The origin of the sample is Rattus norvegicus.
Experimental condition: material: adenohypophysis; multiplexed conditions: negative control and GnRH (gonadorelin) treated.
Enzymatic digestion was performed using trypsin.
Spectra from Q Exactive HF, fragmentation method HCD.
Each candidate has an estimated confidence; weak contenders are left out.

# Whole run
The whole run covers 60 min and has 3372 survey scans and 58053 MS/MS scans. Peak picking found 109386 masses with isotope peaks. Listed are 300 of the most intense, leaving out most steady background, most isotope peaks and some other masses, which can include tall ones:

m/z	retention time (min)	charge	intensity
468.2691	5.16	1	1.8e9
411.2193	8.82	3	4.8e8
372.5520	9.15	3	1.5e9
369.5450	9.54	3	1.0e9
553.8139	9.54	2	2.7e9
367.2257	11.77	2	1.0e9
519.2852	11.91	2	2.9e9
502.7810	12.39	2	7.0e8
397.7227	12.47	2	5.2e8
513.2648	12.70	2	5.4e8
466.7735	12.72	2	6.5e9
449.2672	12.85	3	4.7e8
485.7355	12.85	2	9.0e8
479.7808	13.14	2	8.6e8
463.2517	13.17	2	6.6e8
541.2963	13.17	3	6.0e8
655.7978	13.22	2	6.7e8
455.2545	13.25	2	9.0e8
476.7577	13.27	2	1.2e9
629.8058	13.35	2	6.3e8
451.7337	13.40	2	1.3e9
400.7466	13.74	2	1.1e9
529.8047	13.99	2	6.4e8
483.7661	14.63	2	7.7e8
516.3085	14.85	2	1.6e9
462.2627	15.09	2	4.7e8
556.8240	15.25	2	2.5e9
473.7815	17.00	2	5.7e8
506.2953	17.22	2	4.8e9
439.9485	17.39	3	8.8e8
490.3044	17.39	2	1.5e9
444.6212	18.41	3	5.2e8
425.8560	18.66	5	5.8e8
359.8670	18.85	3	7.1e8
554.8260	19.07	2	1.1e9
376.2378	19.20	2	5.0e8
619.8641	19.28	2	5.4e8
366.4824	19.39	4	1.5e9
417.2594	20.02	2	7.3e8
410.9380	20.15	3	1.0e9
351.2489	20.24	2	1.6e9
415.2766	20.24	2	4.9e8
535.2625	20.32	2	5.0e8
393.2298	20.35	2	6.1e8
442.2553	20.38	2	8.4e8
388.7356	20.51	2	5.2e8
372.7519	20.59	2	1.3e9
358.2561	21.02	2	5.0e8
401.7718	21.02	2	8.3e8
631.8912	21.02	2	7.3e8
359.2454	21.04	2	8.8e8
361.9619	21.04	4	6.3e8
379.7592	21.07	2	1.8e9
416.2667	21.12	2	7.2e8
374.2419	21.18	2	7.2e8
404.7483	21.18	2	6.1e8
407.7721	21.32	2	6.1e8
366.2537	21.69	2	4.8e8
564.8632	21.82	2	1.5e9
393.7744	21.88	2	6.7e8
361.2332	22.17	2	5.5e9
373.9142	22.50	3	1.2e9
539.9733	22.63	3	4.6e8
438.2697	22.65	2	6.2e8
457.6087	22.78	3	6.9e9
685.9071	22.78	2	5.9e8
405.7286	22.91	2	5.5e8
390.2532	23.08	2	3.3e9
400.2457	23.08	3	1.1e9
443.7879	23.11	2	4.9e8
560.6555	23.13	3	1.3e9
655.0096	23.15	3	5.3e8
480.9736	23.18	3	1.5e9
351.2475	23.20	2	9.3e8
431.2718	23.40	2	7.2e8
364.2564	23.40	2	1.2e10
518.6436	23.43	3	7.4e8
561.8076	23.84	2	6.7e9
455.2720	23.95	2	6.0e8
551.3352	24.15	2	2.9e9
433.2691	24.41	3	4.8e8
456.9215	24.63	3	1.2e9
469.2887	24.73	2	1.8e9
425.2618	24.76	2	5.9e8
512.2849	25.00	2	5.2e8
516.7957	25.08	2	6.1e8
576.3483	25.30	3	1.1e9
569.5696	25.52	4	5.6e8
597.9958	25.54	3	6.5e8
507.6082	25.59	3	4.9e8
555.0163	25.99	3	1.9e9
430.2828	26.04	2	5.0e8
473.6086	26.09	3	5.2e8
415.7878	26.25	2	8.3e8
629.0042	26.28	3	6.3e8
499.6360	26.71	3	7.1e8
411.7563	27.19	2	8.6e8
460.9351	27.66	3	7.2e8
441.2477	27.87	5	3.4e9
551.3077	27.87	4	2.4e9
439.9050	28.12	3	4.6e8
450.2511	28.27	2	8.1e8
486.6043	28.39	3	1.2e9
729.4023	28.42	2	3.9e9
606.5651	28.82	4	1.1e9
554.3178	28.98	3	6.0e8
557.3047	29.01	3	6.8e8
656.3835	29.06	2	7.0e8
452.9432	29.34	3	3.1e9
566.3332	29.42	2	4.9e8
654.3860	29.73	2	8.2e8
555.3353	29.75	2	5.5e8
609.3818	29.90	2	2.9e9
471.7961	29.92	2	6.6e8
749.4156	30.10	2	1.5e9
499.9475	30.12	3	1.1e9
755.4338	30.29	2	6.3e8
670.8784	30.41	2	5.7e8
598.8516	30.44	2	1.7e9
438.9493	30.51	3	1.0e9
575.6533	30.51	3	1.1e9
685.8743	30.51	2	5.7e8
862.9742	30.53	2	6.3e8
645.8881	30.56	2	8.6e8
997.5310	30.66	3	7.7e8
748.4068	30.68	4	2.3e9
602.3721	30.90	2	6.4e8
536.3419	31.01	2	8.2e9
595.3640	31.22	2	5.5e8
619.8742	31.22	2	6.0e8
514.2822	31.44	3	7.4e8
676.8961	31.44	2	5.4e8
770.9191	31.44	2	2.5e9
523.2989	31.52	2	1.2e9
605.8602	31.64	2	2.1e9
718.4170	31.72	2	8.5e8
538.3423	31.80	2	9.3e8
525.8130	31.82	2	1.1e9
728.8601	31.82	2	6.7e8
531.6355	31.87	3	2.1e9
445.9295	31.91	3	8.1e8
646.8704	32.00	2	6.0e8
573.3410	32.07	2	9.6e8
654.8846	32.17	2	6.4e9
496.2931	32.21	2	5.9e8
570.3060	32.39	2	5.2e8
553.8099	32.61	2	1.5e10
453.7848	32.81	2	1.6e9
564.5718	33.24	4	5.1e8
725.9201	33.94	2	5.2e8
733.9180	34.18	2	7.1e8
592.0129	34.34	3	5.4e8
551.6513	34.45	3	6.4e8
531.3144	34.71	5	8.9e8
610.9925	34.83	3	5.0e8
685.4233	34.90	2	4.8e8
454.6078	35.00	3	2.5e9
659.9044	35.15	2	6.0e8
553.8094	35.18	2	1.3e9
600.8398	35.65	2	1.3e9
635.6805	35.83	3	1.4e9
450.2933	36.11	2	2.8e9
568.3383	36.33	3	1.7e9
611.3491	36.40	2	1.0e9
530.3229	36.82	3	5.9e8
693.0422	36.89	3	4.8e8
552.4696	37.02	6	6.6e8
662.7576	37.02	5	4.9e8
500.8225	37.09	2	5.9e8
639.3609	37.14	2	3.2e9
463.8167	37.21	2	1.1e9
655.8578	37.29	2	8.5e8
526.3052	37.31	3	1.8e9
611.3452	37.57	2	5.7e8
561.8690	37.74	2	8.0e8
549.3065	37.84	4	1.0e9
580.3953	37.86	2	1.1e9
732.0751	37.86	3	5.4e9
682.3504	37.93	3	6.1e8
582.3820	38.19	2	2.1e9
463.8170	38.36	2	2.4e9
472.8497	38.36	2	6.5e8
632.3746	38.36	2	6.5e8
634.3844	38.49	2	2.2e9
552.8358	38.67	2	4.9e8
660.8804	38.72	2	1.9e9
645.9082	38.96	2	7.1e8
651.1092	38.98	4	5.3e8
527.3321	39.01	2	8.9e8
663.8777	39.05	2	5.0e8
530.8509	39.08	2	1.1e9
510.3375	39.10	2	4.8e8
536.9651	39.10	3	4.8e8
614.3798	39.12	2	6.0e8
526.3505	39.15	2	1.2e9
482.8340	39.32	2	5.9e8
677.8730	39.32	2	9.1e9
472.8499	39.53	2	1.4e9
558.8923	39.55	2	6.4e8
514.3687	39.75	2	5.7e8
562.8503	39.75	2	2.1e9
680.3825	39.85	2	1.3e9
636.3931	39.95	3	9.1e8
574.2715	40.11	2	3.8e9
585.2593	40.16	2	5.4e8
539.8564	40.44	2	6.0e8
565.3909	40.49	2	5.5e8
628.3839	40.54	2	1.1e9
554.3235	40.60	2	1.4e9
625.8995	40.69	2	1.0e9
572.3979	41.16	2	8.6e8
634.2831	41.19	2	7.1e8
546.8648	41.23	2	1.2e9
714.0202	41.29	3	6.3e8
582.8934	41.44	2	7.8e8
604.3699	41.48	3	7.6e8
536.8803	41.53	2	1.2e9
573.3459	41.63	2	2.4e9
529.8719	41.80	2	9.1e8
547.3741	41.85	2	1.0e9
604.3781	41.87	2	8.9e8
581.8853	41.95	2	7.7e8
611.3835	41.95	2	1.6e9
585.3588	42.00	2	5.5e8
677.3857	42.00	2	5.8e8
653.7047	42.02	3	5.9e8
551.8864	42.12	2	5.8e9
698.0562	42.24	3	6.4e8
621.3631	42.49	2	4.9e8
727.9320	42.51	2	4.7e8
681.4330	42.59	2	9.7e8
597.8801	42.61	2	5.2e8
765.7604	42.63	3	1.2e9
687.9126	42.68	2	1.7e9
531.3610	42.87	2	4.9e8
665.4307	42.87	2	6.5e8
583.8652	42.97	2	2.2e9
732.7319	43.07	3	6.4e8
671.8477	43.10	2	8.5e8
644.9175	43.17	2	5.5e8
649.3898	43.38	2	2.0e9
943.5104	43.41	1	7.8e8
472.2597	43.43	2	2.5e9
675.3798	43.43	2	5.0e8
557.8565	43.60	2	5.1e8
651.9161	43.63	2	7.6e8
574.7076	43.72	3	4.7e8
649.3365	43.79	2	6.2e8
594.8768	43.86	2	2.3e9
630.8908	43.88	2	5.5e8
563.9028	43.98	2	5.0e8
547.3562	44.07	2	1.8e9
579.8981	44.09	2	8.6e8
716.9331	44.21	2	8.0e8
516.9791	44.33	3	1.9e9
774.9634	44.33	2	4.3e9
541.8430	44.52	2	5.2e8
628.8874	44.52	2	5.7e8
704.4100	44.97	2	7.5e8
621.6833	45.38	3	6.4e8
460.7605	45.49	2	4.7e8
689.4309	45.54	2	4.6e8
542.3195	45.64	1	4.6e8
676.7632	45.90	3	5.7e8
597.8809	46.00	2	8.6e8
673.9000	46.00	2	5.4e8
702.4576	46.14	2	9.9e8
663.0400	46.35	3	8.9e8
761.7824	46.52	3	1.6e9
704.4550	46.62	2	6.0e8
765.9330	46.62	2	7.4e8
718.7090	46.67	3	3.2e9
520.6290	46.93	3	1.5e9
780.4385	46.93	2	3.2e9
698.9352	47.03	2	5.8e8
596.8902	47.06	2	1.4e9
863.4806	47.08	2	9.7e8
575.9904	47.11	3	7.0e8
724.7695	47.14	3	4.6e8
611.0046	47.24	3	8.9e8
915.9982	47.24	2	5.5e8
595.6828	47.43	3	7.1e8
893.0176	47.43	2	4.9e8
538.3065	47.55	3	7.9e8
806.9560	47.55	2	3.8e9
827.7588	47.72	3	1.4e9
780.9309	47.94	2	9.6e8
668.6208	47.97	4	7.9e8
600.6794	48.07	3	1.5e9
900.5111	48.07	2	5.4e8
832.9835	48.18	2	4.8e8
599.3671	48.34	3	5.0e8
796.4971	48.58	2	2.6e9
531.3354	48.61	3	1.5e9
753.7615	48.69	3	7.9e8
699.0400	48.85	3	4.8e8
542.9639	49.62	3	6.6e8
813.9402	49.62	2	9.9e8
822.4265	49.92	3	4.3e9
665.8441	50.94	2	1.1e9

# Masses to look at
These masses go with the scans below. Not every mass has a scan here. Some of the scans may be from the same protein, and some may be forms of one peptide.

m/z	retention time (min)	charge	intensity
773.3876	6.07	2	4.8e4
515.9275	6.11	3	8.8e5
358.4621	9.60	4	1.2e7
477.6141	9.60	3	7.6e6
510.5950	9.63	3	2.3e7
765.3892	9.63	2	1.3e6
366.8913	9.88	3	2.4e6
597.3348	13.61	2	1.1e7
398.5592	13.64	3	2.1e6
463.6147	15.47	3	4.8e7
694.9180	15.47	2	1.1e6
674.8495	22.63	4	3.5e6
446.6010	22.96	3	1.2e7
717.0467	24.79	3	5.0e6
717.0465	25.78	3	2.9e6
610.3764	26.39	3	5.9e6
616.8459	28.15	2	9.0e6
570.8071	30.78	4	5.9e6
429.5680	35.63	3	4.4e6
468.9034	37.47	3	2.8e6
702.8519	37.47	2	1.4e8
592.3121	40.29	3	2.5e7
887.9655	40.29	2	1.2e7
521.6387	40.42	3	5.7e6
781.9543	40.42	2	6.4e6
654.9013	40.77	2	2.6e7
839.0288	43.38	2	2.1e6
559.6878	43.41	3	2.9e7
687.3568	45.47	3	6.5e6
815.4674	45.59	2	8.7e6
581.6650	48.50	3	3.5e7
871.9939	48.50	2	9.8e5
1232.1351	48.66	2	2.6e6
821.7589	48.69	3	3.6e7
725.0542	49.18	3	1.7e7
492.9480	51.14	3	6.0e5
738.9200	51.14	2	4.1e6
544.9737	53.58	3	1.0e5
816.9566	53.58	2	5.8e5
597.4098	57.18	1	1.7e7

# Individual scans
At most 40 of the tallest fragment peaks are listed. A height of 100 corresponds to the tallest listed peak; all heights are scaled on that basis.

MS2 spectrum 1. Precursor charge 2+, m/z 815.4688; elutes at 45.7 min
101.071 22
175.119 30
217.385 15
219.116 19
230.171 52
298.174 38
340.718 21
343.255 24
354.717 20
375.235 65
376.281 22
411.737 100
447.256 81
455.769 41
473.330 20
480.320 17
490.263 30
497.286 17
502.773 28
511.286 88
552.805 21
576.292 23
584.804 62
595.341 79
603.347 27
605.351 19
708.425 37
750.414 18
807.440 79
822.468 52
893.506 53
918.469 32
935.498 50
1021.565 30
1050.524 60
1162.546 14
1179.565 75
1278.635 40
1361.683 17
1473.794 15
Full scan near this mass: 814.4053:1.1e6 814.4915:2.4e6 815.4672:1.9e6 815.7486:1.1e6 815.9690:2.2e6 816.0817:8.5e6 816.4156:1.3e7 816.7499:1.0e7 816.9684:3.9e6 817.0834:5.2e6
Marked peaks: y1 at 376.281; whole tag at 230.171
Plausible peptides:
1) (tmt)-YSFDVTNVVK(tmt), weak
2) (tmt)-LQRGASRGVGWGR via the M+1 peak, very weak
Another sequence also explains some of the peaks.
From: Beta-mannosidase (Manba, Q4FZV0), if the peptide is right
Further peaks fit a co-eluting peptide: (tmt)-LHDINAQM(ox)VEDQGFLDSLR, charge 3, m/z 816.08; its peaks: y1 at 175.119; y3 at 375.235; y4 at 490.263; b3 at 595.341; y5 at 603.347; b4 at 708.425; y6 at 750.414; y7 at 807.440; b5 at 822.468; b6 at 893.506; y8 at 935.498; b7 at 1021.565; y9 at 1050.524; y10 at 1179.565; y11 at 1278.635

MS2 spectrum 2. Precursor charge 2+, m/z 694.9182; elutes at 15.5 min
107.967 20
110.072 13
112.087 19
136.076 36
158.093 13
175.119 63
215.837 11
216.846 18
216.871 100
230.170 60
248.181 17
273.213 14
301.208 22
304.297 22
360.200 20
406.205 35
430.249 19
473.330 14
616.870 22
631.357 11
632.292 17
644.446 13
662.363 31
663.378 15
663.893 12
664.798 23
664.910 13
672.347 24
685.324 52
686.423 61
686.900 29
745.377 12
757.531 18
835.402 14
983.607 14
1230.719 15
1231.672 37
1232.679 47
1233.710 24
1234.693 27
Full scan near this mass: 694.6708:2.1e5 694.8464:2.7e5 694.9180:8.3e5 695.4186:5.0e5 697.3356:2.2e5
Marked peaks: y1 at 175.119; y4 at 406.205; y6 at 632.292; y7 at 745.377; b2 at 644.446; b3 at 757.531; y1-NH3 at 158.093; immonium R-NH3 at 112.087; whole tag at 230.170
Plausible peptides:
1) (tmt)-GK(tmt)LPESSGR, strong
From: Basement membrane-specific heparan sulfate proteoglycan core protein (Lama1, D4A409)

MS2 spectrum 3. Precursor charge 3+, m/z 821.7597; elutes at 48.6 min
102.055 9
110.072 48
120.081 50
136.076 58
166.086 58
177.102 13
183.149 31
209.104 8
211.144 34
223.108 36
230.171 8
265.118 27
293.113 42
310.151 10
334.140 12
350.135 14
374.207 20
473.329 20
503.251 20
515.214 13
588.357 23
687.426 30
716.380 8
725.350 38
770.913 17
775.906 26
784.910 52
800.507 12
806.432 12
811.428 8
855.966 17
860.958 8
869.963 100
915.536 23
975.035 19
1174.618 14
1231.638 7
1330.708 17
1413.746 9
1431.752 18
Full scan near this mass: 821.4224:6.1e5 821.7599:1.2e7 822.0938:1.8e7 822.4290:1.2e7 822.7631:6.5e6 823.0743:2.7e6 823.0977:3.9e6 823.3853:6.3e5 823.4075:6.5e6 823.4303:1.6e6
Marked peaks: y1 at 166.086; y2 at 223.108; y4 at 515.214; y6 at 725.350; b4 at 588.357; b5 at 687.426; b6 at 800.507; b7 at 915.536; b10 at 1174.618; b11 at 1231.638; b12 at 1330.708; b13 at 1431.752; b14++ at 784.910; b16++ at 869.963; b18++ at 975.035; y3-H2O at 334.140; b13-H2O at 1413.746; b14-H2O++ at 775.906; b15-H2O++ at 811.428; b16-H2O++ at 860.958; int PI-CO at 183.149; int HA at 209.104; int PI at 211.144; int YE-CO at 265.118; int YE at 293.113; int THA at 310.151; int YEG at 350.135; int PIY at 374.207; int PIYE at 503.251; immonium E at 102.055; immonium H at 110.072; immonium F at 120.081; immonium Y at 136.076; whole tag at 230.171
Plausible peptides:
1) (tmt)-TTGVVLDSGDGVTHAVPIYEGF, very strong
From: Alpha-centractin (Actr1a, P85515)

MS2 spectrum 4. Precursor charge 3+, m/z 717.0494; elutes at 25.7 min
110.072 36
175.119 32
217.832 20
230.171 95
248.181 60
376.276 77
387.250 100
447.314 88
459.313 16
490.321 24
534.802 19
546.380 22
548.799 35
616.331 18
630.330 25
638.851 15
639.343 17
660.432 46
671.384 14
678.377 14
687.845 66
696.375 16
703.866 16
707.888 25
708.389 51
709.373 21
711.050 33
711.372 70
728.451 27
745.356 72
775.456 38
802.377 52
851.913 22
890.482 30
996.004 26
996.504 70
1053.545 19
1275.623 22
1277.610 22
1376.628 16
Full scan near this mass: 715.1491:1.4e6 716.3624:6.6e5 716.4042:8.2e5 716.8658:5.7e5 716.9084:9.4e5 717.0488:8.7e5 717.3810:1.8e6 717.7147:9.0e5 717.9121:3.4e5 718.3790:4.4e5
Marked peaks: y1 at 376.276; y2 at 447.314; y3 at 546.380; y4 at 660.432; y5 at 775.456; y6 at 890.482; y7 at 1053.545; y9 at 1376.628; b3++ at 387.250; b5++ at 548.799; b6++ at 630.330; b7++ at 687.845; b8++ at 745.356; b9++ at 802.377; b10++ at 851.913; prec-H2O+++ at 711.050; prec-NH3+++ at 711.372; whole tag at 230.171
Plausible peptides:
1) (tmt)-AK(tmt)DC(cam)YYDN(deam)NVAK(tmt), very strong
From: Basement membrane-specific heparan sulfate proteoglycan core protein (Lama1, D4A409)

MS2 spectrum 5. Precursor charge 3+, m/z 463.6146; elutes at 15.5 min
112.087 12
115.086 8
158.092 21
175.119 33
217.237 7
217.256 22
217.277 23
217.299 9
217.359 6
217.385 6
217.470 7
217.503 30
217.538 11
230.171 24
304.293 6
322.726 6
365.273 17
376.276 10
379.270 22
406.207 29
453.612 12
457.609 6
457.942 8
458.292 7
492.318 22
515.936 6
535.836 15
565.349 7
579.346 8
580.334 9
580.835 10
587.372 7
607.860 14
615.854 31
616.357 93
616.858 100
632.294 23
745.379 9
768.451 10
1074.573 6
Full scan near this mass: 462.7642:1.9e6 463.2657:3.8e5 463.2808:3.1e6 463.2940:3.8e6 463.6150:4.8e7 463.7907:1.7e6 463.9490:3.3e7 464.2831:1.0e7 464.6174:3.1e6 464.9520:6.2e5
Same neutral mass as scan 2, at another charge and at about the same time. Recurring here: that scan's y1, y4, y6 and y7.
Marked peaks: y1 at 175.119; y4 at 406.207; y6 at 632.294; y7 at 745.379; b2++ at 322.726; b3++ at 379.270; b5++ at 492.318; b6++ at 535.836; b7++ at 579.346; b8++ at 607.860; y1-NH3 at 158.092; prec-H2O+++ at 457.609; prec-NH3+++ at 457.942; immonium R-NH3 at 112.087; whole tag at 230.171
Plausible peptides:
1) (tmt)-GK(tmt)LPESSGR, very strong
From: Basement membrane-specific heparan sulfate proteoglycan core protein (Lama1, D4A409)

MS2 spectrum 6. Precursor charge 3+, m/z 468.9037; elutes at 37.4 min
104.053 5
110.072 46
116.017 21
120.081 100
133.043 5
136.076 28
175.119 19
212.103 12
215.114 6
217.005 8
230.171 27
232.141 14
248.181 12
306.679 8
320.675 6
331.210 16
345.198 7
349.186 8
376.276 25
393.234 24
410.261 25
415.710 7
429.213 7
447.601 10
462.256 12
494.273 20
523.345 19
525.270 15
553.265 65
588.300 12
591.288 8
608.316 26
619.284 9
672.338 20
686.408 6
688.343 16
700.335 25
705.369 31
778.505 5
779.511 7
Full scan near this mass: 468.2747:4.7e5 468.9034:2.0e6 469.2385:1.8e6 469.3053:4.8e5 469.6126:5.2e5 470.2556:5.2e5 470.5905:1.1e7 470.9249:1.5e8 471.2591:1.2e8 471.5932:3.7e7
Marked peaks: y1 at 175.119; y2 at 232.141; y3 at 331.210; y4 at 494.273; y5 at 608.316; y6 at 705.369; b1 at 393.234; b2 at 553.265; b3 at 700.335; y2-NH3 at 215.114; y5-NH3 at 591.288; y6-NH3 at 688.343; a2 at 525.270; a3 at 672.338; int PN at 212.103; immonium F at 120.081; immonium C(cam) at 133.043; immonium Y at 136.076; whole tag at 230.171
Plausible peptides:
1) (tmt)-YC(cam)FPNYVGR, very strong
From: Alpha-centractin (Actr1a, P85515)

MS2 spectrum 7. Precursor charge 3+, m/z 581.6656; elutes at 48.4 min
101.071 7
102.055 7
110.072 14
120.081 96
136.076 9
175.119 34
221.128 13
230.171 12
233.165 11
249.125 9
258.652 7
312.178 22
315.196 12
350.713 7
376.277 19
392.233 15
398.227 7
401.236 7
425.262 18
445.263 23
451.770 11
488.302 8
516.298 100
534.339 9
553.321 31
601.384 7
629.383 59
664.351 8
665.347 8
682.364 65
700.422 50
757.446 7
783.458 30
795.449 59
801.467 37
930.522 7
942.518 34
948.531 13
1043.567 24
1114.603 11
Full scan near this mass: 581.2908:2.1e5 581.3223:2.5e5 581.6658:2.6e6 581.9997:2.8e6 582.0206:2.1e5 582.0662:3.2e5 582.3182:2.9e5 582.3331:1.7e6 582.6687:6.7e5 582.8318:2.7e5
Marked peaks: y1 at 175.119; y2 at 312.178; y3 at 425.262; y4 at 553.321; y5 at 682.364; y6 at 795.449; y6++ at 398.227; y7 at 942.518; y8 at 1043.567; y9 at 1114.603; b2 at 445.263; b3 at 516.298; b4 at 629.383; b5 at 700.422; b6 at 801.467; b7 at 948.531; y5-H2O at 664.351; b6-H2O at 783.458; b7-H2O at 930.522; a3 at 488.302; a4 at 601.384; int TF-CO at 221.128; int TF at 249.125; immonium Q at 101.071; immonium E at 102.055; immonium H at 110.072; immonium F at 120.081; whole tag at 230.171
Plausible peptides:
1) (tmt)-SQALATFLEQLHR, very strong
From: Basement membrane-specific heparan sulfate proteoglycan core protein (Lama1, D4A409)

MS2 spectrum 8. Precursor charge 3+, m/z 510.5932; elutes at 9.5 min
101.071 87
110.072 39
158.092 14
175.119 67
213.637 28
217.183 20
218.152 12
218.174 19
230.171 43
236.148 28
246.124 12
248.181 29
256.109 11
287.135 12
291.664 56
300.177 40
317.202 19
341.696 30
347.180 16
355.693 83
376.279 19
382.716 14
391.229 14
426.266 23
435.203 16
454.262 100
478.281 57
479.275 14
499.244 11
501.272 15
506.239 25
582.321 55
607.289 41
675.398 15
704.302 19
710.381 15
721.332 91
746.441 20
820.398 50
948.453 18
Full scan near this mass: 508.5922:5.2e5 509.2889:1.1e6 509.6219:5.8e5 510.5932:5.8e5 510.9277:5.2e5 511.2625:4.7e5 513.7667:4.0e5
Marked peaks: y1 at 175.119; y3 at 435.203; y4 at 506.239; y5 at 607.289; y6 at 721.332; y7 at 820.398; y8 at 948.453; b1 at 317.202; b2 at 454.262; b3 at 582.321; b3++ at 291.664; b4 at 710.381; b4++ at 355.693; y1-NH3 at 158.092; y2-NH3 at 287.135; y6-NH3 at 704.302; b4-NH3++ at 347.180; a2 at 426.266; immonium Q at 101.071; immonium H at 110.072; whole tag at 230.171
Plausible peptides:
1) (tmt)-SHQQVNTAMER, very strong
From: Basement membrane-specific heparan sulfate proteoglycan core protein (Lama1, D4A409)

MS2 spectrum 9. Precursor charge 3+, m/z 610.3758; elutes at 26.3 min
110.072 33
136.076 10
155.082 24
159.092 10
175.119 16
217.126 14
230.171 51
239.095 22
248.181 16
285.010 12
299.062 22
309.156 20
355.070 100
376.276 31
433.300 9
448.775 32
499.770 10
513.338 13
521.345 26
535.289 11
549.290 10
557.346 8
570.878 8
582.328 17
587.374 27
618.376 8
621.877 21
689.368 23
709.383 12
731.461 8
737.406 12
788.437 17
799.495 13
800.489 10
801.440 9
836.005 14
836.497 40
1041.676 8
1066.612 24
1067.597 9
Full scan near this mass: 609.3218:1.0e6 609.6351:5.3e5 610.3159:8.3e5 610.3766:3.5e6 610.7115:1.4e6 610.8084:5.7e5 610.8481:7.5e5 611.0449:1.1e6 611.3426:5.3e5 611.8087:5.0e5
Marked peaks: y1 at 376.276; y3 at 587.374; y5 at 1041.676; y5++ at 521.345; y6++ at 570.878; b5 at 689.368; b6 at 788.437; b8++ at 621.877; whole tag at 230.171
Plausible peptides:
1) (tmt)-SGSVEVPK(tmt)PNK(tmt), strong
From: Nucleolar protein 1 (Nop2, D4ACW1)

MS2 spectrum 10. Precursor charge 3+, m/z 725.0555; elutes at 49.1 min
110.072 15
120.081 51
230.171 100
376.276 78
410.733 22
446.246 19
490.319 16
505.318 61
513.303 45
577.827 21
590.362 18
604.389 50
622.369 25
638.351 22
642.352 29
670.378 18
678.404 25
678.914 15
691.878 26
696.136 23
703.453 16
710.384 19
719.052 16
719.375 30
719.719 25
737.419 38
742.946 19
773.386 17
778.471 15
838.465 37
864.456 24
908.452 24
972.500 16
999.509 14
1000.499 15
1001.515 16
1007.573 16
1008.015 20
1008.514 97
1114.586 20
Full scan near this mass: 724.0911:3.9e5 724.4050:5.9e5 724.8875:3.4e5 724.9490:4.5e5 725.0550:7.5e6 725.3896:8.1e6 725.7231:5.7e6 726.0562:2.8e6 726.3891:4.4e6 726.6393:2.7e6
Marked peaks: -
Plausible peptides: none found

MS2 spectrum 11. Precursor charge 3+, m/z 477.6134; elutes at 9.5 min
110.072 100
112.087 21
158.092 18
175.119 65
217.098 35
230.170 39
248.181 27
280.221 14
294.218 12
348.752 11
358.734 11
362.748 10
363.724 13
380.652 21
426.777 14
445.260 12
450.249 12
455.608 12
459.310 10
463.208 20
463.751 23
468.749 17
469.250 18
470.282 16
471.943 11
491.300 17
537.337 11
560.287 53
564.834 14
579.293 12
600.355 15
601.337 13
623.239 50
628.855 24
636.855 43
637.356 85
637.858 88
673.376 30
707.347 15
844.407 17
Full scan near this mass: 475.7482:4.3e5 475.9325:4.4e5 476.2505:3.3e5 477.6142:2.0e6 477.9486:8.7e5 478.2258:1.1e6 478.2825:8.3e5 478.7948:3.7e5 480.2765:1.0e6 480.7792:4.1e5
Marked peaks: y1 at 175.119; y4 at 450.249; y5 at 579.293; y6 at 707.347; y7 at 844.407; b1++ at 294.218; b2++ at 362.748; b3++ at 426.777; b4++ at 491.300; b5++ at 564.834; b6++ at 600.355; b7++ at 628.855; y1-NH3 at 158.092; prec-NH3+++ at 471.943; immonium H at 110.072; immonium R-NH3 at 112.087; whole tag at 230.170
Plausible peptides:
1) (tmt)-K(tmt)HQEFAGR, very strong
From: Integrator complex subunit 13 (Ints13, A0A8I5ZWB2)
Further peaks fit a co-eluting peptide: (tmt)-SQDLHC(cam)GAC(cam)R, charge 3, m/z 478.23; its peaks: b2 at 445.260; y4 at 463.208; b3 at 560.287; y5 at 623.239; b4 at 673.376

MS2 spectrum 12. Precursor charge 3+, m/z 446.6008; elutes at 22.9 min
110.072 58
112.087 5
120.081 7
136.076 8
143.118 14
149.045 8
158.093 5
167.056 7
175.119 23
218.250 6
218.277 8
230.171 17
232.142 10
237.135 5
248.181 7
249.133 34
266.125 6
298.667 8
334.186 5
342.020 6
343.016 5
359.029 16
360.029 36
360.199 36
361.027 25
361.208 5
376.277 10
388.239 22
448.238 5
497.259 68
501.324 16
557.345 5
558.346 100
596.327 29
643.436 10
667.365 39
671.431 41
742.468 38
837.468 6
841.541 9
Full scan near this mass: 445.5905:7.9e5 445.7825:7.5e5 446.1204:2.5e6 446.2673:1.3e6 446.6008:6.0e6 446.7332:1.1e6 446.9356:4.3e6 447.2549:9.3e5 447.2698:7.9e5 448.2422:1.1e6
Marked peaks: y1 at 175.119; y2 at 232.142; y3 at 360.199; y4 at 497.259; y4++ at 249.133; y5 at 596.327; y5++ at 298.667; y6 at 667.365; y6++ at 334.186; y8 at 837.468; b2 at 388.239; b3 at 501.324; b4 at 558.346; b5 at 671.431; b6 at 742.468; b7 at 841.541; y1-NH3 at 158.093; a5 at 643.436; int VH at 237.135; int HQ at 266.125; immonium H at 110.072; immonium R-NH3 at 112.087; whole tag at 230.171
Plausible peptides:
1) (tmt)-SALGIAVHQGR, very strong
From: Kelch-like ECH-associated protein 1 (Keap1, P57790)

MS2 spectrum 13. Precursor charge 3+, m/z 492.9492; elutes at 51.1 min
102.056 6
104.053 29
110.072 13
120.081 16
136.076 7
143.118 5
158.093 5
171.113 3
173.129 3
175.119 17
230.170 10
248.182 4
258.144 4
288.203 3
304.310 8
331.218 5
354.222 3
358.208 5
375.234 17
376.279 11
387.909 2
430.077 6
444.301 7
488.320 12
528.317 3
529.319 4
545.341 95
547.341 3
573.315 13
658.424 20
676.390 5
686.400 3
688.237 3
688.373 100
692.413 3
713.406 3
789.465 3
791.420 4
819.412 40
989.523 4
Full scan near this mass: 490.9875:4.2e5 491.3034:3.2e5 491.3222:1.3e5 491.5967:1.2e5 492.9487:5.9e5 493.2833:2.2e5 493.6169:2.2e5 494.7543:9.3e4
Marked peaks: y1 at 175.119; y2 at 288.203; y3 at 375.234; y4 at 488.320; y5 at 545.341; y6 at 658.424; y7 at 789.465; b1 at 331.218; b2 at 444.301; b4 at 688.373; b5 at 819.412; b7 at 989.523; y1-NH3 at 158.093; y3-NH3 at 358.208; y5-NH3 at 528.317; a5 at 791.420; int LG-CO at 143.118; int LG at 171.113; int GLS at 258.144; immonium E at 102.056; immonium M at 104.053; whole tag at 230.170
Plausible peptides:
1) (tmt)-TLEDMLGLSLR, very strong
From: Basement membrane-specific heparan sulfate proteoglycan core protein (Lama1, D4A409)

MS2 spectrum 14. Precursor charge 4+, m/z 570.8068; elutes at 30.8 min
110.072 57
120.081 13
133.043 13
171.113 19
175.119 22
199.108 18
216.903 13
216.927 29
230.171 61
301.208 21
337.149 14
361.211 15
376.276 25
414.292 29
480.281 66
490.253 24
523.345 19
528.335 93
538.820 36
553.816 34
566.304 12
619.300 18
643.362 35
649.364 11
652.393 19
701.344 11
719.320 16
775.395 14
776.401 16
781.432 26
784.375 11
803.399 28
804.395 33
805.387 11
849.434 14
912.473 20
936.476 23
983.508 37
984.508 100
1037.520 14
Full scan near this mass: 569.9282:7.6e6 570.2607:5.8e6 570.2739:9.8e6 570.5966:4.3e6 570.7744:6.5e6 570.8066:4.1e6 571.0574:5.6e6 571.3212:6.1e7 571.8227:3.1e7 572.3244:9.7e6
Marked peaks: y1 at 175.119; y5 at 649.364; y8 at 936.476; y9 at 1037.520; b5++ at 480.281; b6++ at 553.816; prec-H2O++++ at 566.304; immonium H at 110.072; immonium F at 120.081; whole tag at 230.171
Plausible peptides:
1) (tmt)-K(tmt)EGADFHTSAEFEVVR, strong
From: a variant or close relative of Alpha-centractin (Actr1a, P85515)

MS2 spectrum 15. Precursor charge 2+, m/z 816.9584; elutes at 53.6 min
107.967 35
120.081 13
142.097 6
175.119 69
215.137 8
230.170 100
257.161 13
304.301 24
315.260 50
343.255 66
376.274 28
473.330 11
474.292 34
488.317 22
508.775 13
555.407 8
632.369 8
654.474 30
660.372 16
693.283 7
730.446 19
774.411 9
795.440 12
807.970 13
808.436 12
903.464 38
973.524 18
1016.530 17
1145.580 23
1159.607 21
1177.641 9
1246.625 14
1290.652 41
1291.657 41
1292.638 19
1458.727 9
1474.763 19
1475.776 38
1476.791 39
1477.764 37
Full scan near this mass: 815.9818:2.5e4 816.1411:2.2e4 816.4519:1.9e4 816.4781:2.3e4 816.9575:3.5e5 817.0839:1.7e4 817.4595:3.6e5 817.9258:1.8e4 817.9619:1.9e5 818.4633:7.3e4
Marked peaks: y1 at 175.119; y4 at 488.317; y6 at 730.446; y8 at 973.524; y9 at 1159.607; y10 at 1290.652; b1 at 343.255; b2 at 474.292; b3 at 660.372; b4 at 774.411; b5 at 903.464; b6 at 1016.530; b7 at 1145.580; b8 at 1246.625; y2-NH3 at 257.161; a1 at 315.260; a3 at 632.369; prec-NH3++ at 808.436; int TL at 215.137; whole tag at 230.170; y10 iso1 at 1291.657
Plausible peptides:
1) (tmt)-IMWNELETLVR, very strong
From: Integrator complex subunit 13 (Ints13, A0A8I5ZWB2)

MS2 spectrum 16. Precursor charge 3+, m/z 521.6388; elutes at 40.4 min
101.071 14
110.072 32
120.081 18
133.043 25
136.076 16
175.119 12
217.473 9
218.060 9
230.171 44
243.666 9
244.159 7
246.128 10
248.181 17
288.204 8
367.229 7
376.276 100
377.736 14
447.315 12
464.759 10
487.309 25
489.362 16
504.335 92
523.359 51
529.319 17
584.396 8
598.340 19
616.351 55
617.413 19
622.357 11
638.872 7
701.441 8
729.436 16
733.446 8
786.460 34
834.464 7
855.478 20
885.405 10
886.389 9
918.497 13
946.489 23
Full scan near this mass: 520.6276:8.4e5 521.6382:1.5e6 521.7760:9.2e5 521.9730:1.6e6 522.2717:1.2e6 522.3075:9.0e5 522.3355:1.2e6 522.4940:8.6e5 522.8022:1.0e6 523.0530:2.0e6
Marked peaks: y1 at 376.276; y2 at 504.335; y3 at 617.413; y5 at 834.464; b3 at 529.319; b4 at 616.351; b5 at 729.436; b6 at 786.460; b7 at 946.489; y2-NH3 at 487.309; y2-NH3++ at 244.159; b4-H2O at 598.340; a5 at 701.441; a7 at 918.497; int GC(cam) at 218.060; immonium Q at 101.071; immonium C(cam) at 133.043; whole tag at 230.171
Plausible peptides:
1) (tmt)-GLESLGC(cam)IQK(tmt), very strong
From: General transcription factor 3C polypeptide 1 (Gtf3c1, Q63505)

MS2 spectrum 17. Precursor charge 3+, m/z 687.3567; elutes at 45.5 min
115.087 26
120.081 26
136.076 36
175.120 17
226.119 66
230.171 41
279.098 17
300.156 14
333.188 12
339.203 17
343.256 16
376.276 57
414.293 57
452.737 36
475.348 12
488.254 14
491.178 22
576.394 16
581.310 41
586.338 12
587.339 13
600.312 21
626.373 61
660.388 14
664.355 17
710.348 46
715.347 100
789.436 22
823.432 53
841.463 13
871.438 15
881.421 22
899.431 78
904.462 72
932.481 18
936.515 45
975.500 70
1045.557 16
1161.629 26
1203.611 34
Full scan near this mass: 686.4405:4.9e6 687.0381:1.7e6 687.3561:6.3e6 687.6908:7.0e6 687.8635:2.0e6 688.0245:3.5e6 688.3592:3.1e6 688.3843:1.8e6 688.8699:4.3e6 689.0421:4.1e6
Marked peaks: y1 at 175.120; y3 at 333.188; y5 at 581.310; y6 at 710.348; y7 at 823.432; y8 at 936.515; y10 at 1161.629; b5 at 715.347; b7 at 899.431; y12-H2O++ at 664.355; b7-H2O at 881.421; a7 at 871.438; int PQL at 339.203; immonium F at 120.081; whole tag at 230.171
Plausible peptides:
1) (tmt)-PSADDPSPQLLEFTSAR, very strong
From: Basement membrane-specific heparan sulfate proteoglycan core protein (Lama1, D4A409)

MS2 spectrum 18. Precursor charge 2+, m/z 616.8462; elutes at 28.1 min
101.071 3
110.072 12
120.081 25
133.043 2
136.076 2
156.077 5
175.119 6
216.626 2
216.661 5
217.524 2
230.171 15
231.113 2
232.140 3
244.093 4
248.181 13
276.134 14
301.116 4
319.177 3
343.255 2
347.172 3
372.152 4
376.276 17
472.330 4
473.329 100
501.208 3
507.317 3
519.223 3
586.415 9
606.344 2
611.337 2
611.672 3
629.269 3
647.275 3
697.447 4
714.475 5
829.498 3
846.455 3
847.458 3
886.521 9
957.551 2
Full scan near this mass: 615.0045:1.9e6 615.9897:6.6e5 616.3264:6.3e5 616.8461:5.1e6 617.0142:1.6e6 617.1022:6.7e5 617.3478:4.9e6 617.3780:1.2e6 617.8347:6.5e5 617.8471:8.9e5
Marked peaks: y1 at 376.276; y2 at 473.329; y3 at 586.415; y4 at 714.475; y5 at 829.498; y6 at 886.521; y7 at 957.551; b3 at 276.134; b4 at 347.172; b6 at 519.223; b7 at 647.275; y4-NH3 at 697.447; b6-H2O at 501.208; b7-H2O at 629.269; a2 at 101.071; a4 at 319.177; int DQ at 244.093; int GDQ at 301.116; int AGDQ at 372.152; immonium F at 120.081; whole tag at 230.171
Plausible peptides:
1) AGFAGDQIPK(tmt), very strong
From: Alpha-centractin (Actr1a, P85515)

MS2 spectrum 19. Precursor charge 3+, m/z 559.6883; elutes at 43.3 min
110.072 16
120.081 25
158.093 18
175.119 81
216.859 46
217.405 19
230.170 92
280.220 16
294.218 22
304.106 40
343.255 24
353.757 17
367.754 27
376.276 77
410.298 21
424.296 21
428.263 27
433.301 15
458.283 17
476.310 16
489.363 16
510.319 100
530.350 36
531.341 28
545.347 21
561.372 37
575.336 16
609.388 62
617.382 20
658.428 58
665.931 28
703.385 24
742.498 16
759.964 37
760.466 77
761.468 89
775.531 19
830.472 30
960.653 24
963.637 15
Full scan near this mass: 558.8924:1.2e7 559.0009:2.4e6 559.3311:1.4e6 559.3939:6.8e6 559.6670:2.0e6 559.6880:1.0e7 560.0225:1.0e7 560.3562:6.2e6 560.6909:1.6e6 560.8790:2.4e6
Marked peaks: y1 at 175.119; y6 at 658.428; y8 at 830.472; b1++ at 294.218; b2++ at 367.754; b3++ at 424.296; b5++ at 510.319; b7++ at 609.388; b8++ at 665.931; y1-NH3 at 158.093; immonium F at 120.081; whole tag at 230.170
Plausible peptides:
1) (tmt)-K(tmt)FLGDVVLTAR, very strong
From: Carbonyl reductase [NADPH] 1 (Cbr1, P47727)

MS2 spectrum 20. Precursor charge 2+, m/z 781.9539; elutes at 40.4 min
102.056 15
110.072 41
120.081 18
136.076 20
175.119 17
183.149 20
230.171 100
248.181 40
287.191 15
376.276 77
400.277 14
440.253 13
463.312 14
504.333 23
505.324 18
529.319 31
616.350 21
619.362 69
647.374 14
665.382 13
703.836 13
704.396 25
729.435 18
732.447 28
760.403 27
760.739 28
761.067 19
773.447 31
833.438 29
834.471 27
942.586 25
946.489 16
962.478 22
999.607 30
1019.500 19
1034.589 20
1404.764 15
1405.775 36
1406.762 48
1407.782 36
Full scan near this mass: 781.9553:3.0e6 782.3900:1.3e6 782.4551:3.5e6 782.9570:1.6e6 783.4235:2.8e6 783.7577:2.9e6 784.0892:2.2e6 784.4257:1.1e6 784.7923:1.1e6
Same neutral mass as scan 16, in a different charge state and at about the same time. The peaks in common include scan 16's b3, b4, b5, b7, y1, y2 and y5.
Marked peaks: y1 at 376.276; y2 at 504.333; y5 at 834.471; y7 at 1034.589; b1 at 287.191; b2 at 400.277; b3 at 529.319; b4 at 616.350; b5 at 729.435; b7 at 946.489; prec-NH3++ at 773.447; immonium E at 102.056; whole tag at 230.171
Plausible peptides:
1) (tmt)-GLESLGC(cam)IQK(tmt), very strong
From: General transcription factor 3C polypeptide 1 (Gtf3c1, Q63505)

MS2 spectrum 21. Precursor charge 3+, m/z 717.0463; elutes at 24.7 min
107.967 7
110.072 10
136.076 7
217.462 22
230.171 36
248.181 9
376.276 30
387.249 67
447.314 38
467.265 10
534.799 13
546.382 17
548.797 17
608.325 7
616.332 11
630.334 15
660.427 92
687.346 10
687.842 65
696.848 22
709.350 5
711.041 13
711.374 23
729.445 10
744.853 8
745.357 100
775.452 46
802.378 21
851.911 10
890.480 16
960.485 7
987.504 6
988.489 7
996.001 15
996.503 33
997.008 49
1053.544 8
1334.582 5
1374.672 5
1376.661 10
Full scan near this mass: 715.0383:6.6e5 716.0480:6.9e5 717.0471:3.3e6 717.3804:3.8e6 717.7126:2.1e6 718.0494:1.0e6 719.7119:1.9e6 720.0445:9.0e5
The same precursor as scan 4. The peaks in common include that scan's b10++, y1, y2, y3, y4, y5, y6 and y7.
Marked peaks: y1 at 376.276; y2 at 447.314; y3 at 546.382; y4 at 660.427; y5 at 775.452; y6 at 890.480; y7 at 1053.544; b3++ at 387.249; b4++ at 467.265; b5++ at 548.797; b6++ at 630.334; b7 at 1374.672; b7++ at 687.842; b8++ at 745.357; b9++ at 802.378; b10++ at 851.911; prec-H2O+++ at 711.041; prec-NH3+++ at 711.374; immonium Y at 136.076; whole tag at 230.171
Plausible peptides:
1) (tmt)-AK(tmt)DC(cam)YYDN(deam)NVAK(tmt), very strong
From: Basement membrane-specific heparan sulfate proteoglycan core protein (Lama1, D4A409)

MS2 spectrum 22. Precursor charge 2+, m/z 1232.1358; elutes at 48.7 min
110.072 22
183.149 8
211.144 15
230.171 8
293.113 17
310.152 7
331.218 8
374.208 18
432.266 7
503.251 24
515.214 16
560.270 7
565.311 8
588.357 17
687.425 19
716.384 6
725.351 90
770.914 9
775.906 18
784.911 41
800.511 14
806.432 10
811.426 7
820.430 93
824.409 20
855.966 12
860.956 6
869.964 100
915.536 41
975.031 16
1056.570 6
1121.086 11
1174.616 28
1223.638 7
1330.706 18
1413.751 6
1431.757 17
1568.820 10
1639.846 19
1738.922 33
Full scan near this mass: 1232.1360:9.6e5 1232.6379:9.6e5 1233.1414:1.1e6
The same neutral mass as scan 3, in a different charge state and at about the same time. Shared peaks include scan 3's b10, b12, b13, b14++, b16++, b18++, y4 and y6.
Marked peaks: y4 at 515.214; y6 at 725.351; b1 at 331.218; b2 at 432.266; b4 at 588.357; b5 at 687.425; b6 at 800.511; b7 at 915.536; b10 at 1174.616; b12 at 1330.706; b13 at 1431.757; b14 at 1568.820; b14++ at 784.911; b15 at 1639.846; b15++ at 820.430; b16 at 1738.922; b16++ at 869.964; b18++ at 975.031; b19++ at 1056.570; b20++ at 1121.086; b13-H2O at 1413.751; b14-H2O++ at 775.906; b15-H2O++ at 811.426; b16-H2O++ at 860.956; int PI-CO at 183.149; int PI at 211.144; int YE at 293.113; int THA at 310.152; int PIY at 374.208; int PIYE at 503.251; int PIYEG at 560.270; immonium H at 110.072; whole tag at 230.171
Plausible peptides:
1) (tmt)-TTGVVLDSGDGVTHAVPIYEGF, very strong
From: Alpha-centractin (Actr1a, P85515)

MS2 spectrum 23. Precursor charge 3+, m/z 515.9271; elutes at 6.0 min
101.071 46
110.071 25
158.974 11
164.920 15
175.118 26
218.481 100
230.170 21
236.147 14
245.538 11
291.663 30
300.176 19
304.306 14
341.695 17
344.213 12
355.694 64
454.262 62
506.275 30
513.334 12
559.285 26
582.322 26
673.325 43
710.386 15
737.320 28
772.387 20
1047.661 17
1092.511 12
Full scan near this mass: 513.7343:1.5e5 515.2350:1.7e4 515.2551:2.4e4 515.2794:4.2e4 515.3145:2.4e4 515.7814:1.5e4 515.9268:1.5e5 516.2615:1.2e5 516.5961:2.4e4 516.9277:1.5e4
Relative to scan 8, this peptide measures about 16.00 Da heavier. The peaks in common include that scan's b2, b3, b3++, b4, b4++ and y1. Shifted by that mass: scan 8's y6 to 737.320.
Marked peaks: y1 at 175.118; y6 at 737.320; y9 at 1092.511; b2 at 454.262; b3 at 582.322; b3++ at 291.663; b4 at 710.386; b4++ at 355.694; y5-CH4SO at 559.285; y6-CH4SO at 673.325; immonium Q at 101.071; immonium H at 110.071; whole tag at 230.170
Plausible peptides:
1) (tmt)-SHQQVNTAM(ox)ER, very strong
From: Basement membrane-specific heparan sulfate proteoglycan core protein (Lama1, D4A409)

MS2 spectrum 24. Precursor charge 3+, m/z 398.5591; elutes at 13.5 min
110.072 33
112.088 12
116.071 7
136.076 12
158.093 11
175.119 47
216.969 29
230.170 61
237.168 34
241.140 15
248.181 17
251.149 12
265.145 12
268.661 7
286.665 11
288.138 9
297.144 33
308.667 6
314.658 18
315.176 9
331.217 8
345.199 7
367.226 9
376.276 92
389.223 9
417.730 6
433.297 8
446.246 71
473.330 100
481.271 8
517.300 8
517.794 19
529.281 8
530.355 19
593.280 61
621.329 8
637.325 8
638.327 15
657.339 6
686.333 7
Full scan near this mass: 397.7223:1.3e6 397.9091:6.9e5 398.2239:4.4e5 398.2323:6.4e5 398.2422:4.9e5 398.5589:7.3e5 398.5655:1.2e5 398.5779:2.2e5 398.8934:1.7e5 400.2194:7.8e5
Marked peaks: y1 at 376.276; y2 at 473.330; y2++ at 237.168; y3 at 530.355; b1 at 331.217; b2 at 446.246; b3 at 593.280; b3-CH4SO at 529.281; b5-CH4SO at 657.339; whole tag at 230.170
Plausible peptides:
1) (tmt)-TDM(ox)AGPK(tmt), very strong
From: Carbonyl reductase [NADPH] 1 (Cbr1, P47727)

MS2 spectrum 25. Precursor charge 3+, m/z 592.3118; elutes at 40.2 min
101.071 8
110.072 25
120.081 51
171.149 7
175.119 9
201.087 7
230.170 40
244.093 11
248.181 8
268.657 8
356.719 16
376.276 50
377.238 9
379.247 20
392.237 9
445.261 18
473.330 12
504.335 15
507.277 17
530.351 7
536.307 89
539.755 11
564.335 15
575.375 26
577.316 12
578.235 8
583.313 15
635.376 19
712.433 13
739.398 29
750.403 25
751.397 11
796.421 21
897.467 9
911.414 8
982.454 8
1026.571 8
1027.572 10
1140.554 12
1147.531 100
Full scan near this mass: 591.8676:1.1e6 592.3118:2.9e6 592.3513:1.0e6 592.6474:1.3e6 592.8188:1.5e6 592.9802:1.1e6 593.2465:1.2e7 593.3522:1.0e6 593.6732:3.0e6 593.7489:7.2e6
Marked peaks: y1 at 376.276; y2 at 536.307; y2++ at 268.657; y3 at 635.376; y4 at 750.403; b2 at 445.261; b4 at 739.398; b5 at 796.421; b6 at 897.467; b8 at 1140.554; a3 at 564.335; int QD at 244.093; immonium Q at 101.071; immonium F at 120.081; whole tag at 230.170
Plausible peptides:
1) (tmt)-TNFFGTQDVC(cam)K(tmt), very strong
From: Carbonyl reductase [NADPH] 1 (Cbr1, P47727)

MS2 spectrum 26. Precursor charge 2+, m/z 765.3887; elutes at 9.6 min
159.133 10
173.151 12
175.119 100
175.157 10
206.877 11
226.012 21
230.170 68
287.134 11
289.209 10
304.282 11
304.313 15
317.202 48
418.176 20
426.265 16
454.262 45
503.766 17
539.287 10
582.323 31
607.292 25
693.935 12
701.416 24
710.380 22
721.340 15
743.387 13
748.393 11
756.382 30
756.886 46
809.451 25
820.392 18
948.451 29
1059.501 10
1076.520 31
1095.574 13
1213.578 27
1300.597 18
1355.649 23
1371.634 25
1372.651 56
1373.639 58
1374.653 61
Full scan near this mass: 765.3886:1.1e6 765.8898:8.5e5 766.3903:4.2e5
The same neutral mass as scan 8, at another charge and at about the same time. Recurring here: that scan's b2, b3, b4, y1, y5, y6, y7 and y8.
Marked peaks: y1 at 175.119; y5 at 607.292; y6 at 721.340; y7 at 820.392; y8 at 948.451; y9 at 1076.520; y10 at 1213.578; b1 at 317.202; b2 at 454.262; b3 at 582.323; b4 at 710.380; b5 at 809.451; b8 at 1095.574; b10 at 1355.649; y2-NH3 at 287.134; y3-NH3 at 418.176; y9-NH3 at 1059.501; b7-H2O++ at 503.766; b8-H2O++ at 539.287; a1 at 289.209; a2 at 426.265; prec-H2O++ at 756.382; prec-NH3++ at 756.886; whole tag at 230.170
Plausible peptides:
1) (tmt)-SHQQVNTAMER, very strong
From: Basement membrane-specific heparan sulfate proteoglycan core protein (Lama1, D4A409)

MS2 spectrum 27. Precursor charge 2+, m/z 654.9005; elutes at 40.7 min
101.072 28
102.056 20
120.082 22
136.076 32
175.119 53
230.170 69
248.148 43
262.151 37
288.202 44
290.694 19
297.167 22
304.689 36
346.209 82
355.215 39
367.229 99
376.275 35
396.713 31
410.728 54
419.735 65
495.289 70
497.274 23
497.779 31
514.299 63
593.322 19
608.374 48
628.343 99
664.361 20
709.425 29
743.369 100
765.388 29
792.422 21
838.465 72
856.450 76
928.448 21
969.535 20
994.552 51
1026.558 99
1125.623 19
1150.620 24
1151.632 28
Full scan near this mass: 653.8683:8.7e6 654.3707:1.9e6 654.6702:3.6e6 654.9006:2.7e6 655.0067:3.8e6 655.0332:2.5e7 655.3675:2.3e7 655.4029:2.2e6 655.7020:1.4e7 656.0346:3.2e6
Marked peaks: -
Plausible peptides: no reliable match
Some peaks fit a peptide that may have been co-isolated: (tmt)-HQLTEVGLLDNPELR, charge 3, m/z 655.03; its peaks: y1 at 175.119; y2 at 288.202; b2 at 495.289; y4 at 514.299; b3 at 608.374; y5 at 628.343; y6 at 743.369; b5 at 838.465; y7 at 856.450; y8 at 969.535; b7 at 994.552; y9 at 1026.558; y10 at 1125.623

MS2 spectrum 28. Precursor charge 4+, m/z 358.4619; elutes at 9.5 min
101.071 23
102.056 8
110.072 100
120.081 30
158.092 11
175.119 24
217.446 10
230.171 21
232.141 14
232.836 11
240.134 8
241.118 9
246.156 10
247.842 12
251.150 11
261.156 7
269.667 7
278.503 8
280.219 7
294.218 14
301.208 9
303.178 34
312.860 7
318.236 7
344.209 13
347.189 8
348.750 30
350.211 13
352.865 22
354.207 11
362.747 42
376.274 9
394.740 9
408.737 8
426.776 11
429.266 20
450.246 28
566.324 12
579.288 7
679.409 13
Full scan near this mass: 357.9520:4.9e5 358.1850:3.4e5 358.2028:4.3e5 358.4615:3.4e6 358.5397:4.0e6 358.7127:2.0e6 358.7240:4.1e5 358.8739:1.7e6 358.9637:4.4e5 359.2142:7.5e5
The same neutral mass as scan 11, in a different charge state and at about the same time. Recurring here: scan 11's b1++, b2++, b3++, y1, y4 and y5.
Marked peaks: y1 at 175.119; y2 at 232.141; y3 at 303.178; y4 at 450.246; y5 at 579.288; b1++ at 294.218; b2++ at 362.747; b3++ at 426.776; y1-NH3 at 158.092; prec-NH3++++ at 354.207; immonium Q at 101.071; immonium E at 102.056; immonium H at 110.072; immonium F at 120.081; whole tag at 230.171
Plausible peptides:
1) (tmt)-K(tmt)HQEFAGR, very strong
From: Integrator complex subunit 13 (Ints13, A0A8I5ZWB2)

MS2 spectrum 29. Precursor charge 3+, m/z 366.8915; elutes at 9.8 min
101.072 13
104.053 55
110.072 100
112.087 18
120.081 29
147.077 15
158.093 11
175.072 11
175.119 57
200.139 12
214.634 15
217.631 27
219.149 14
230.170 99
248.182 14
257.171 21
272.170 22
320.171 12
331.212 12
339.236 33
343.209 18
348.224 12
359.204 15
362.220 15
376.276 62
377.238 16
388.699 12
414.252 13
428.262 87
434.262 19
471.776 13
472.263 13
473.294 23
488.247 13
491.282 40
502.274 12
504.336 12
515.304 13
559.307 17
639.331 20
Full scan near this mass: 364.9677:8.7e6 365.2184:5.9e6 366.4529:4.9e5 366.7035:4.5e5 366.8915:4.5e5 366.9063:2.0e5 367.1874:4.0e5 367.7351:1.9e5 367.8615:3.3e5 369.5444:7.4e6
Marked peaks: y1 at 175.119; y2 at 272.170; y3 at 343.209; b5++ at 414.252; y1-NH3 at 158.093; immonium Q at 101.072; immonium R-NH3 at 112.087; whole tag at 230.170
Plausible peptides:
1) (tmt)-RLQEAPR, moderate
2) (tmt)-SPIRGSPR, very weak
Another sequence also explains some of the peaks.
From: Ribonuclease P protein subunit p40 (Rpp40, Q5BK64), if the peptide is right

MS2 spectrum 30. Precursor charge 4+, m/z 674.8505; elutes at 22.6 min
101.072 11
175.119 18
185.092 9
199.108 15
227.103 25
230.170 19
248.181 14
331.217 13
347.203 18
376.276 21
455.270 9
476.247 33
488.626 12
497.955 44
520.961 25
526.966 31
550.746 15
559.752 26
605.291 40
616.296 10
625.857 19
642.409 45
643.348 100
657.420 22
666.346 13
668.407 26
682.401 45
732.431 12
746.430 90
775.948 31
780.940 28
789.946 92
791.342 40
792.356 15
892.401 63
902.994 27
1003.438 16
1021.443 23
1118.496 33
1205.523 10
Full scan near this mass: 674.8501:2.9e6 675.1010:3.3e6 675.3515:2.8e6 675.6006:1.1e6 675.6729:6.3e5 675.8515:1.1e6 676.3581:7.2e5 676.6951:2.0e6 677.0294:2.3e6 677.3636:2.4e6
Marked peaks: y1 at 175.119; y3 at 347.203; y4 at 476.247; y5 at 605.291; y8 at 892.401; y9 at 1021.443; y10 at 1118.496; y10++ at 559.752; y11 at 1205.523; b6++ at 625.857; b7++ at 682.401; b7+++ at 455.270; b8++ at 746.430; b8+++ at 497.955; b9++ at 789.946; b9+++ at 526.966; b11++ at 902.994; y9-H2O at 1003.438; y10-H2O++ at 550.746; b9-H2O++ at 780.940; int SP at 185.092; int PE-CO at 199.108; int PE at 227.103; immonium Q at 101.072; whole tag at 230.170
Plausible peptides:
1) (tmt)-K(tmt)RPYC(cam)SIQSPETDAEEATR, very strong
From: General transcription factor 3C polypeptide 1 (Gtf3c1, Q63505)

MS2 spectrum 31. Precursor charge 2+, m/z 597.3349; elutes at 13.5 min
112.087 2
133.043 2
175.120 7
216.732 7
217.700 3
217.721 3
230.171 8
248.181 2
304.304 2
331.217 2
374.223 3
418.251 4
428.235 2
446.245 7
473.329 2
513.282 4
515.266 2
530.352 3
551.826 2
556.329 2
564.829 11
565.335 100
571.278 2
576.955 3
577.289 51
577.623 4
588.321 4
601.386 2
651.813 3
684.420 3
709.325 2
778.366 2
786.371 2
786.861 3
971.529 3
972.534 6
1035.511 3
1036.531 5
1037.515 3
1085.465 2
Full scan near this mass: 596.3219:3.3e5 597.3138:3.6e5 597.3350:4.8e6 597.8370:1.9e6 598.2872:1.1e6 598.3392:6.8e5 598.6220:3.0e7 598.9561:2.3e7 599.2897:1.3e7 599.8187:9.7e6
Same neutral mass as scan 24, at another charge and at about the same time. Recurring here: scan 24's b1, b2, y2 and y3.
Marked peaks: y2 at 473.329; y3 at 530.352; y4 at 601.386; b1 at 331.217; b2 at 446.245; y5-CH4SO at 684.420; b2-H2O at 428.235; a2 at 418.251; prec-CH4SO++ at 565.335; prec-H2O++ at 588.321; whole tag at 230.171
Plausible peptides:
1) (tmt)-TDM(ox)AGPK(tmt), strong
From: Carbonyl reductase [NADPH] 1 (Cbr1, P47727)

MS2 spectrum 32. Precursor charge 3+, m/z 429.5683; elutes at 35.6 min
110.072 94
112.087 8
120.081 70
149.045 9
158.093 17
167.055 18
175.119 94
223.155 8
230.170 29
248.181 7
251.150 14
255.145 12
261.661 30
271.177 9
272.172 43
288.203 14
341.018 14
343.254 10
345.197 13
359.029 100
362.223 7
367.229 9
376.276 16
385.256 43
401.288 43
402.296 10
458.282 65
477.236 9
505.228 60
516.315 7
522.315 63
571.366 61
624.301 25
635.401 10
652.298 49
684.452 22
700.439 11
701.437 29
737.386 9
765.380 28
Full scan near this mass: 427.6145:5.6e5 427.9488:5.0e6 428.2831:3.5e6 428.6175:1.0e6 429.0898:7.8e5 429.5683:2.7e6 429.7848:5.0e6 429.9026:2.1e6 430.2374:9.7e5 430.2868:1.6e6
Marked peaks: y1 at 175.119; y2 at 272.172; y3 at 385.256; y4 at 522.315; y4++ at 261.661; y5 at 635.401; b1 at 345.197; b2 at 505.228; b3 at 652.298; b4 at 765.380; y1-NH3 at 158.093; y2-NH3 at 255.145; a2 at 477.236; a3 at 624.301; a4 at 737.386; int LH-CO at 223.155; int LH at 251.150; immonium H at 110.072; immonium R-NH3 at 112.087; immonium F at 120.081; whole tag at 230.170
Plausible peptides:
1) (tmt)-DC(cam)FLHLPR, very strong
From: Peroxisomal ATPase PEX1 (Pex1, D3ZZB2)

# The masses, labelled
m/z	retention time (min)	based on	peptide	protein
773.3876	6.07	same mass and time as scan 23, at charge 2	(tmt)-SHQQVNTAM(ox)ER	Lama1
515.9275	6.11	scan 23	(tmt)-SHQQVNTAM(ox)ER	Lama1
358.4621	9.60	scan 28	(tmt)-K(tmt)HQEFAGR	Ints13
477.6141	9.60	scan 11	(tmt)-K(tmt)HQEFAGR	Ints13
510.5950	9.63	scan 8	(tmt)-SHQQVNTAMER	Lama1
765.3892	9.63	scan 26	(tmt)-SHQQVNTAMER	Lama1
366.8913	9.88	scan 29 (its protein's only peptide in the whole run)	(tmt)-RLQEAPR (uncertain)	Rpp40, if the peptide is right (rests on one peptide)
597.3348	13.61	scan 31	(tmt)-TDM(ox)AGPK(tmt)	Cbr1
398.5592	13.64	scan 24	(tmt)-TDM(ox)AGPK(tmt)	Cbr1
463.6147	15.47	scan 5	(tmt)-GK(tmt)LPESSGR	Lama1
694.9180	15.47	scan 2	(tmt)-GK(tmt)LPESSGR	Lama1
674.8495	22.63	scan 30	(tmt)-K(tmt)RPYC(cam)SIQSPETDAEEATR	Gtf3c1
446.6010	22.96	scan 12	(tmt)-SALGIAVHQGR	Keap1
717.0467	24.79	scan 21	(tmt)-AK(tmt)DC(cam)YYDN(deam)NVAK(tmt)	Lama1
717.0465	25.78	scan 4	(tmt)-AK(tmt)DC(cam)YYDN(deam)NVAK(tmt)	Lama1
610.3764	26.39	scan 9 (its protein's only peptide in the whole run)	(tmt)-SGSVEVPK(tmt)PNK(tmt)	Nop2 (rests on one peptide)
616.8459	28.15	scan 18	AGFAGDQIPK(tmt)	Actr1a
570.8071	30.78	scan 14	(tmt)-K(tmt)EGADFHTSAEFEVVR	a variant or close relative of Actr1a
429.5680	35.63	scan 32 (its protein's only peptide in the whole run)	(tmt)-DC(cam)FLHLPR	Pex1 (rests on one peptide)
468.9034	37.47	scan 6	(tmt)-YC(cam)FPNYVGR	Actr1a
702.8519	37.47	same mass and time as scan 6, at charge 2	(tmt)-YC(cam)FPNYVGR	Actr1a
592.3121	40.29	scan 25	(tmt)-TNFFGTQDVC(cam)K(tmt)	Cbr1
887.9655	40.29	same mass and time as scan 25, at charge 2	(tmt)-TNFFGTQDVC(cam)K(tmt)	Cbr1
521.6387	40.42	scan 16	(tmt)-GLESLGC(cam)IQK(tmt)	Gtf3c1
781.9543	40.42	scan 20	(tmt)-GLESLGC(cam)IQK(tmt)	Gtf3c1
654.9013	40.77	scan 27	no label	-
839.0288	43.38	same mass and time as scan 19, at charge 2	(tmt)-K(tmt)FLGDVVLTAR	Cbr1
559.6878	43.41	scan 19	(tmt)-K(tmt)FLGDVVLTAR	Cbr1
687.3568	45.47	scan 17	(tmt)-PSADDPSPQLLEFTSAR	Lama1
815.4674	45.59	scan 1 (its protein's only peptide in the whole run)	(tmt)-YSFDVTNVVK(tmt) (uncertain)	Manba, if the peptide is right (rests on one peptide)
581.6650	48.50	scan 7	(tmt)-SQALATFLEQLHR	Lama1
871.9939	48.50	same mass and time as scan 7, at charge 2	(tmt)-SQALATFLEQLHR	Lama1
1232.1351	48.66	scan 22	(tmt)-TTGVVLDSGDGVTHAVPIYEGF	Actr1a
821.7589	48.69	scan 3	(tmt)-TTGVVLDSGDGVTHAVPIYEGF	Actr1a
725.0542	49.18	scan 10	no label	-
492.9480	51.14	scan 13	(tmt)-TLEDMLGLSLR	Lama1
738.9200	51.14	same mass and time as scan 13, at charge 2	(tmt)-TLEDMLGLSLR	Lama1
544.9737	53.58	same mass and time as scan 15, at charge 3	(tmt)-IMWNELETLVR	Ints13
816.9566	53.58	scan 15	(tmt)-IMWNELETLVR	Ints13
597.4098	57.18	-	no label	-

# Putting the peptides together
- Scans 2, 4, 5, 7, 8, 13, 17, 21, 23 and 26: 6 peptides of Basement membrane-specific heparan sulfate proteoglycan core protein (Lama1, D4A409). These scans cover residues 213-229, 340-351, 1390-1398, 1646-1656, 1661-1673 and 2032-2042 of its 3083 residues.
- Scans 3, 6, 14, 18 and 22: 4 peptides of Alpha-centractin (Actr1a, P85515) or of its close relatives.
- Scans 11, 15 and 28: 2 peptides of Integrator complex subunit 13 (Ints13, A0A8I5ZWB2). These scans cover residues 531-541 and 668-675 of its 732 residues.
- Scans 16, 20 and 30: 2 peptides of General transcription factor 3C polypeptide 1 (Gtf3c1, Q63505). These scans cover residues 1859-1877 and 2028-2037 of its 2148 residues.
- Scans 19, 24, 25 and 31: 3 peptides of Carbonyl reductase [NADPH] 1 (Cbr1, P47727). These scans cover residues 28-38, 113-123 and 233-239 of its 277 residues.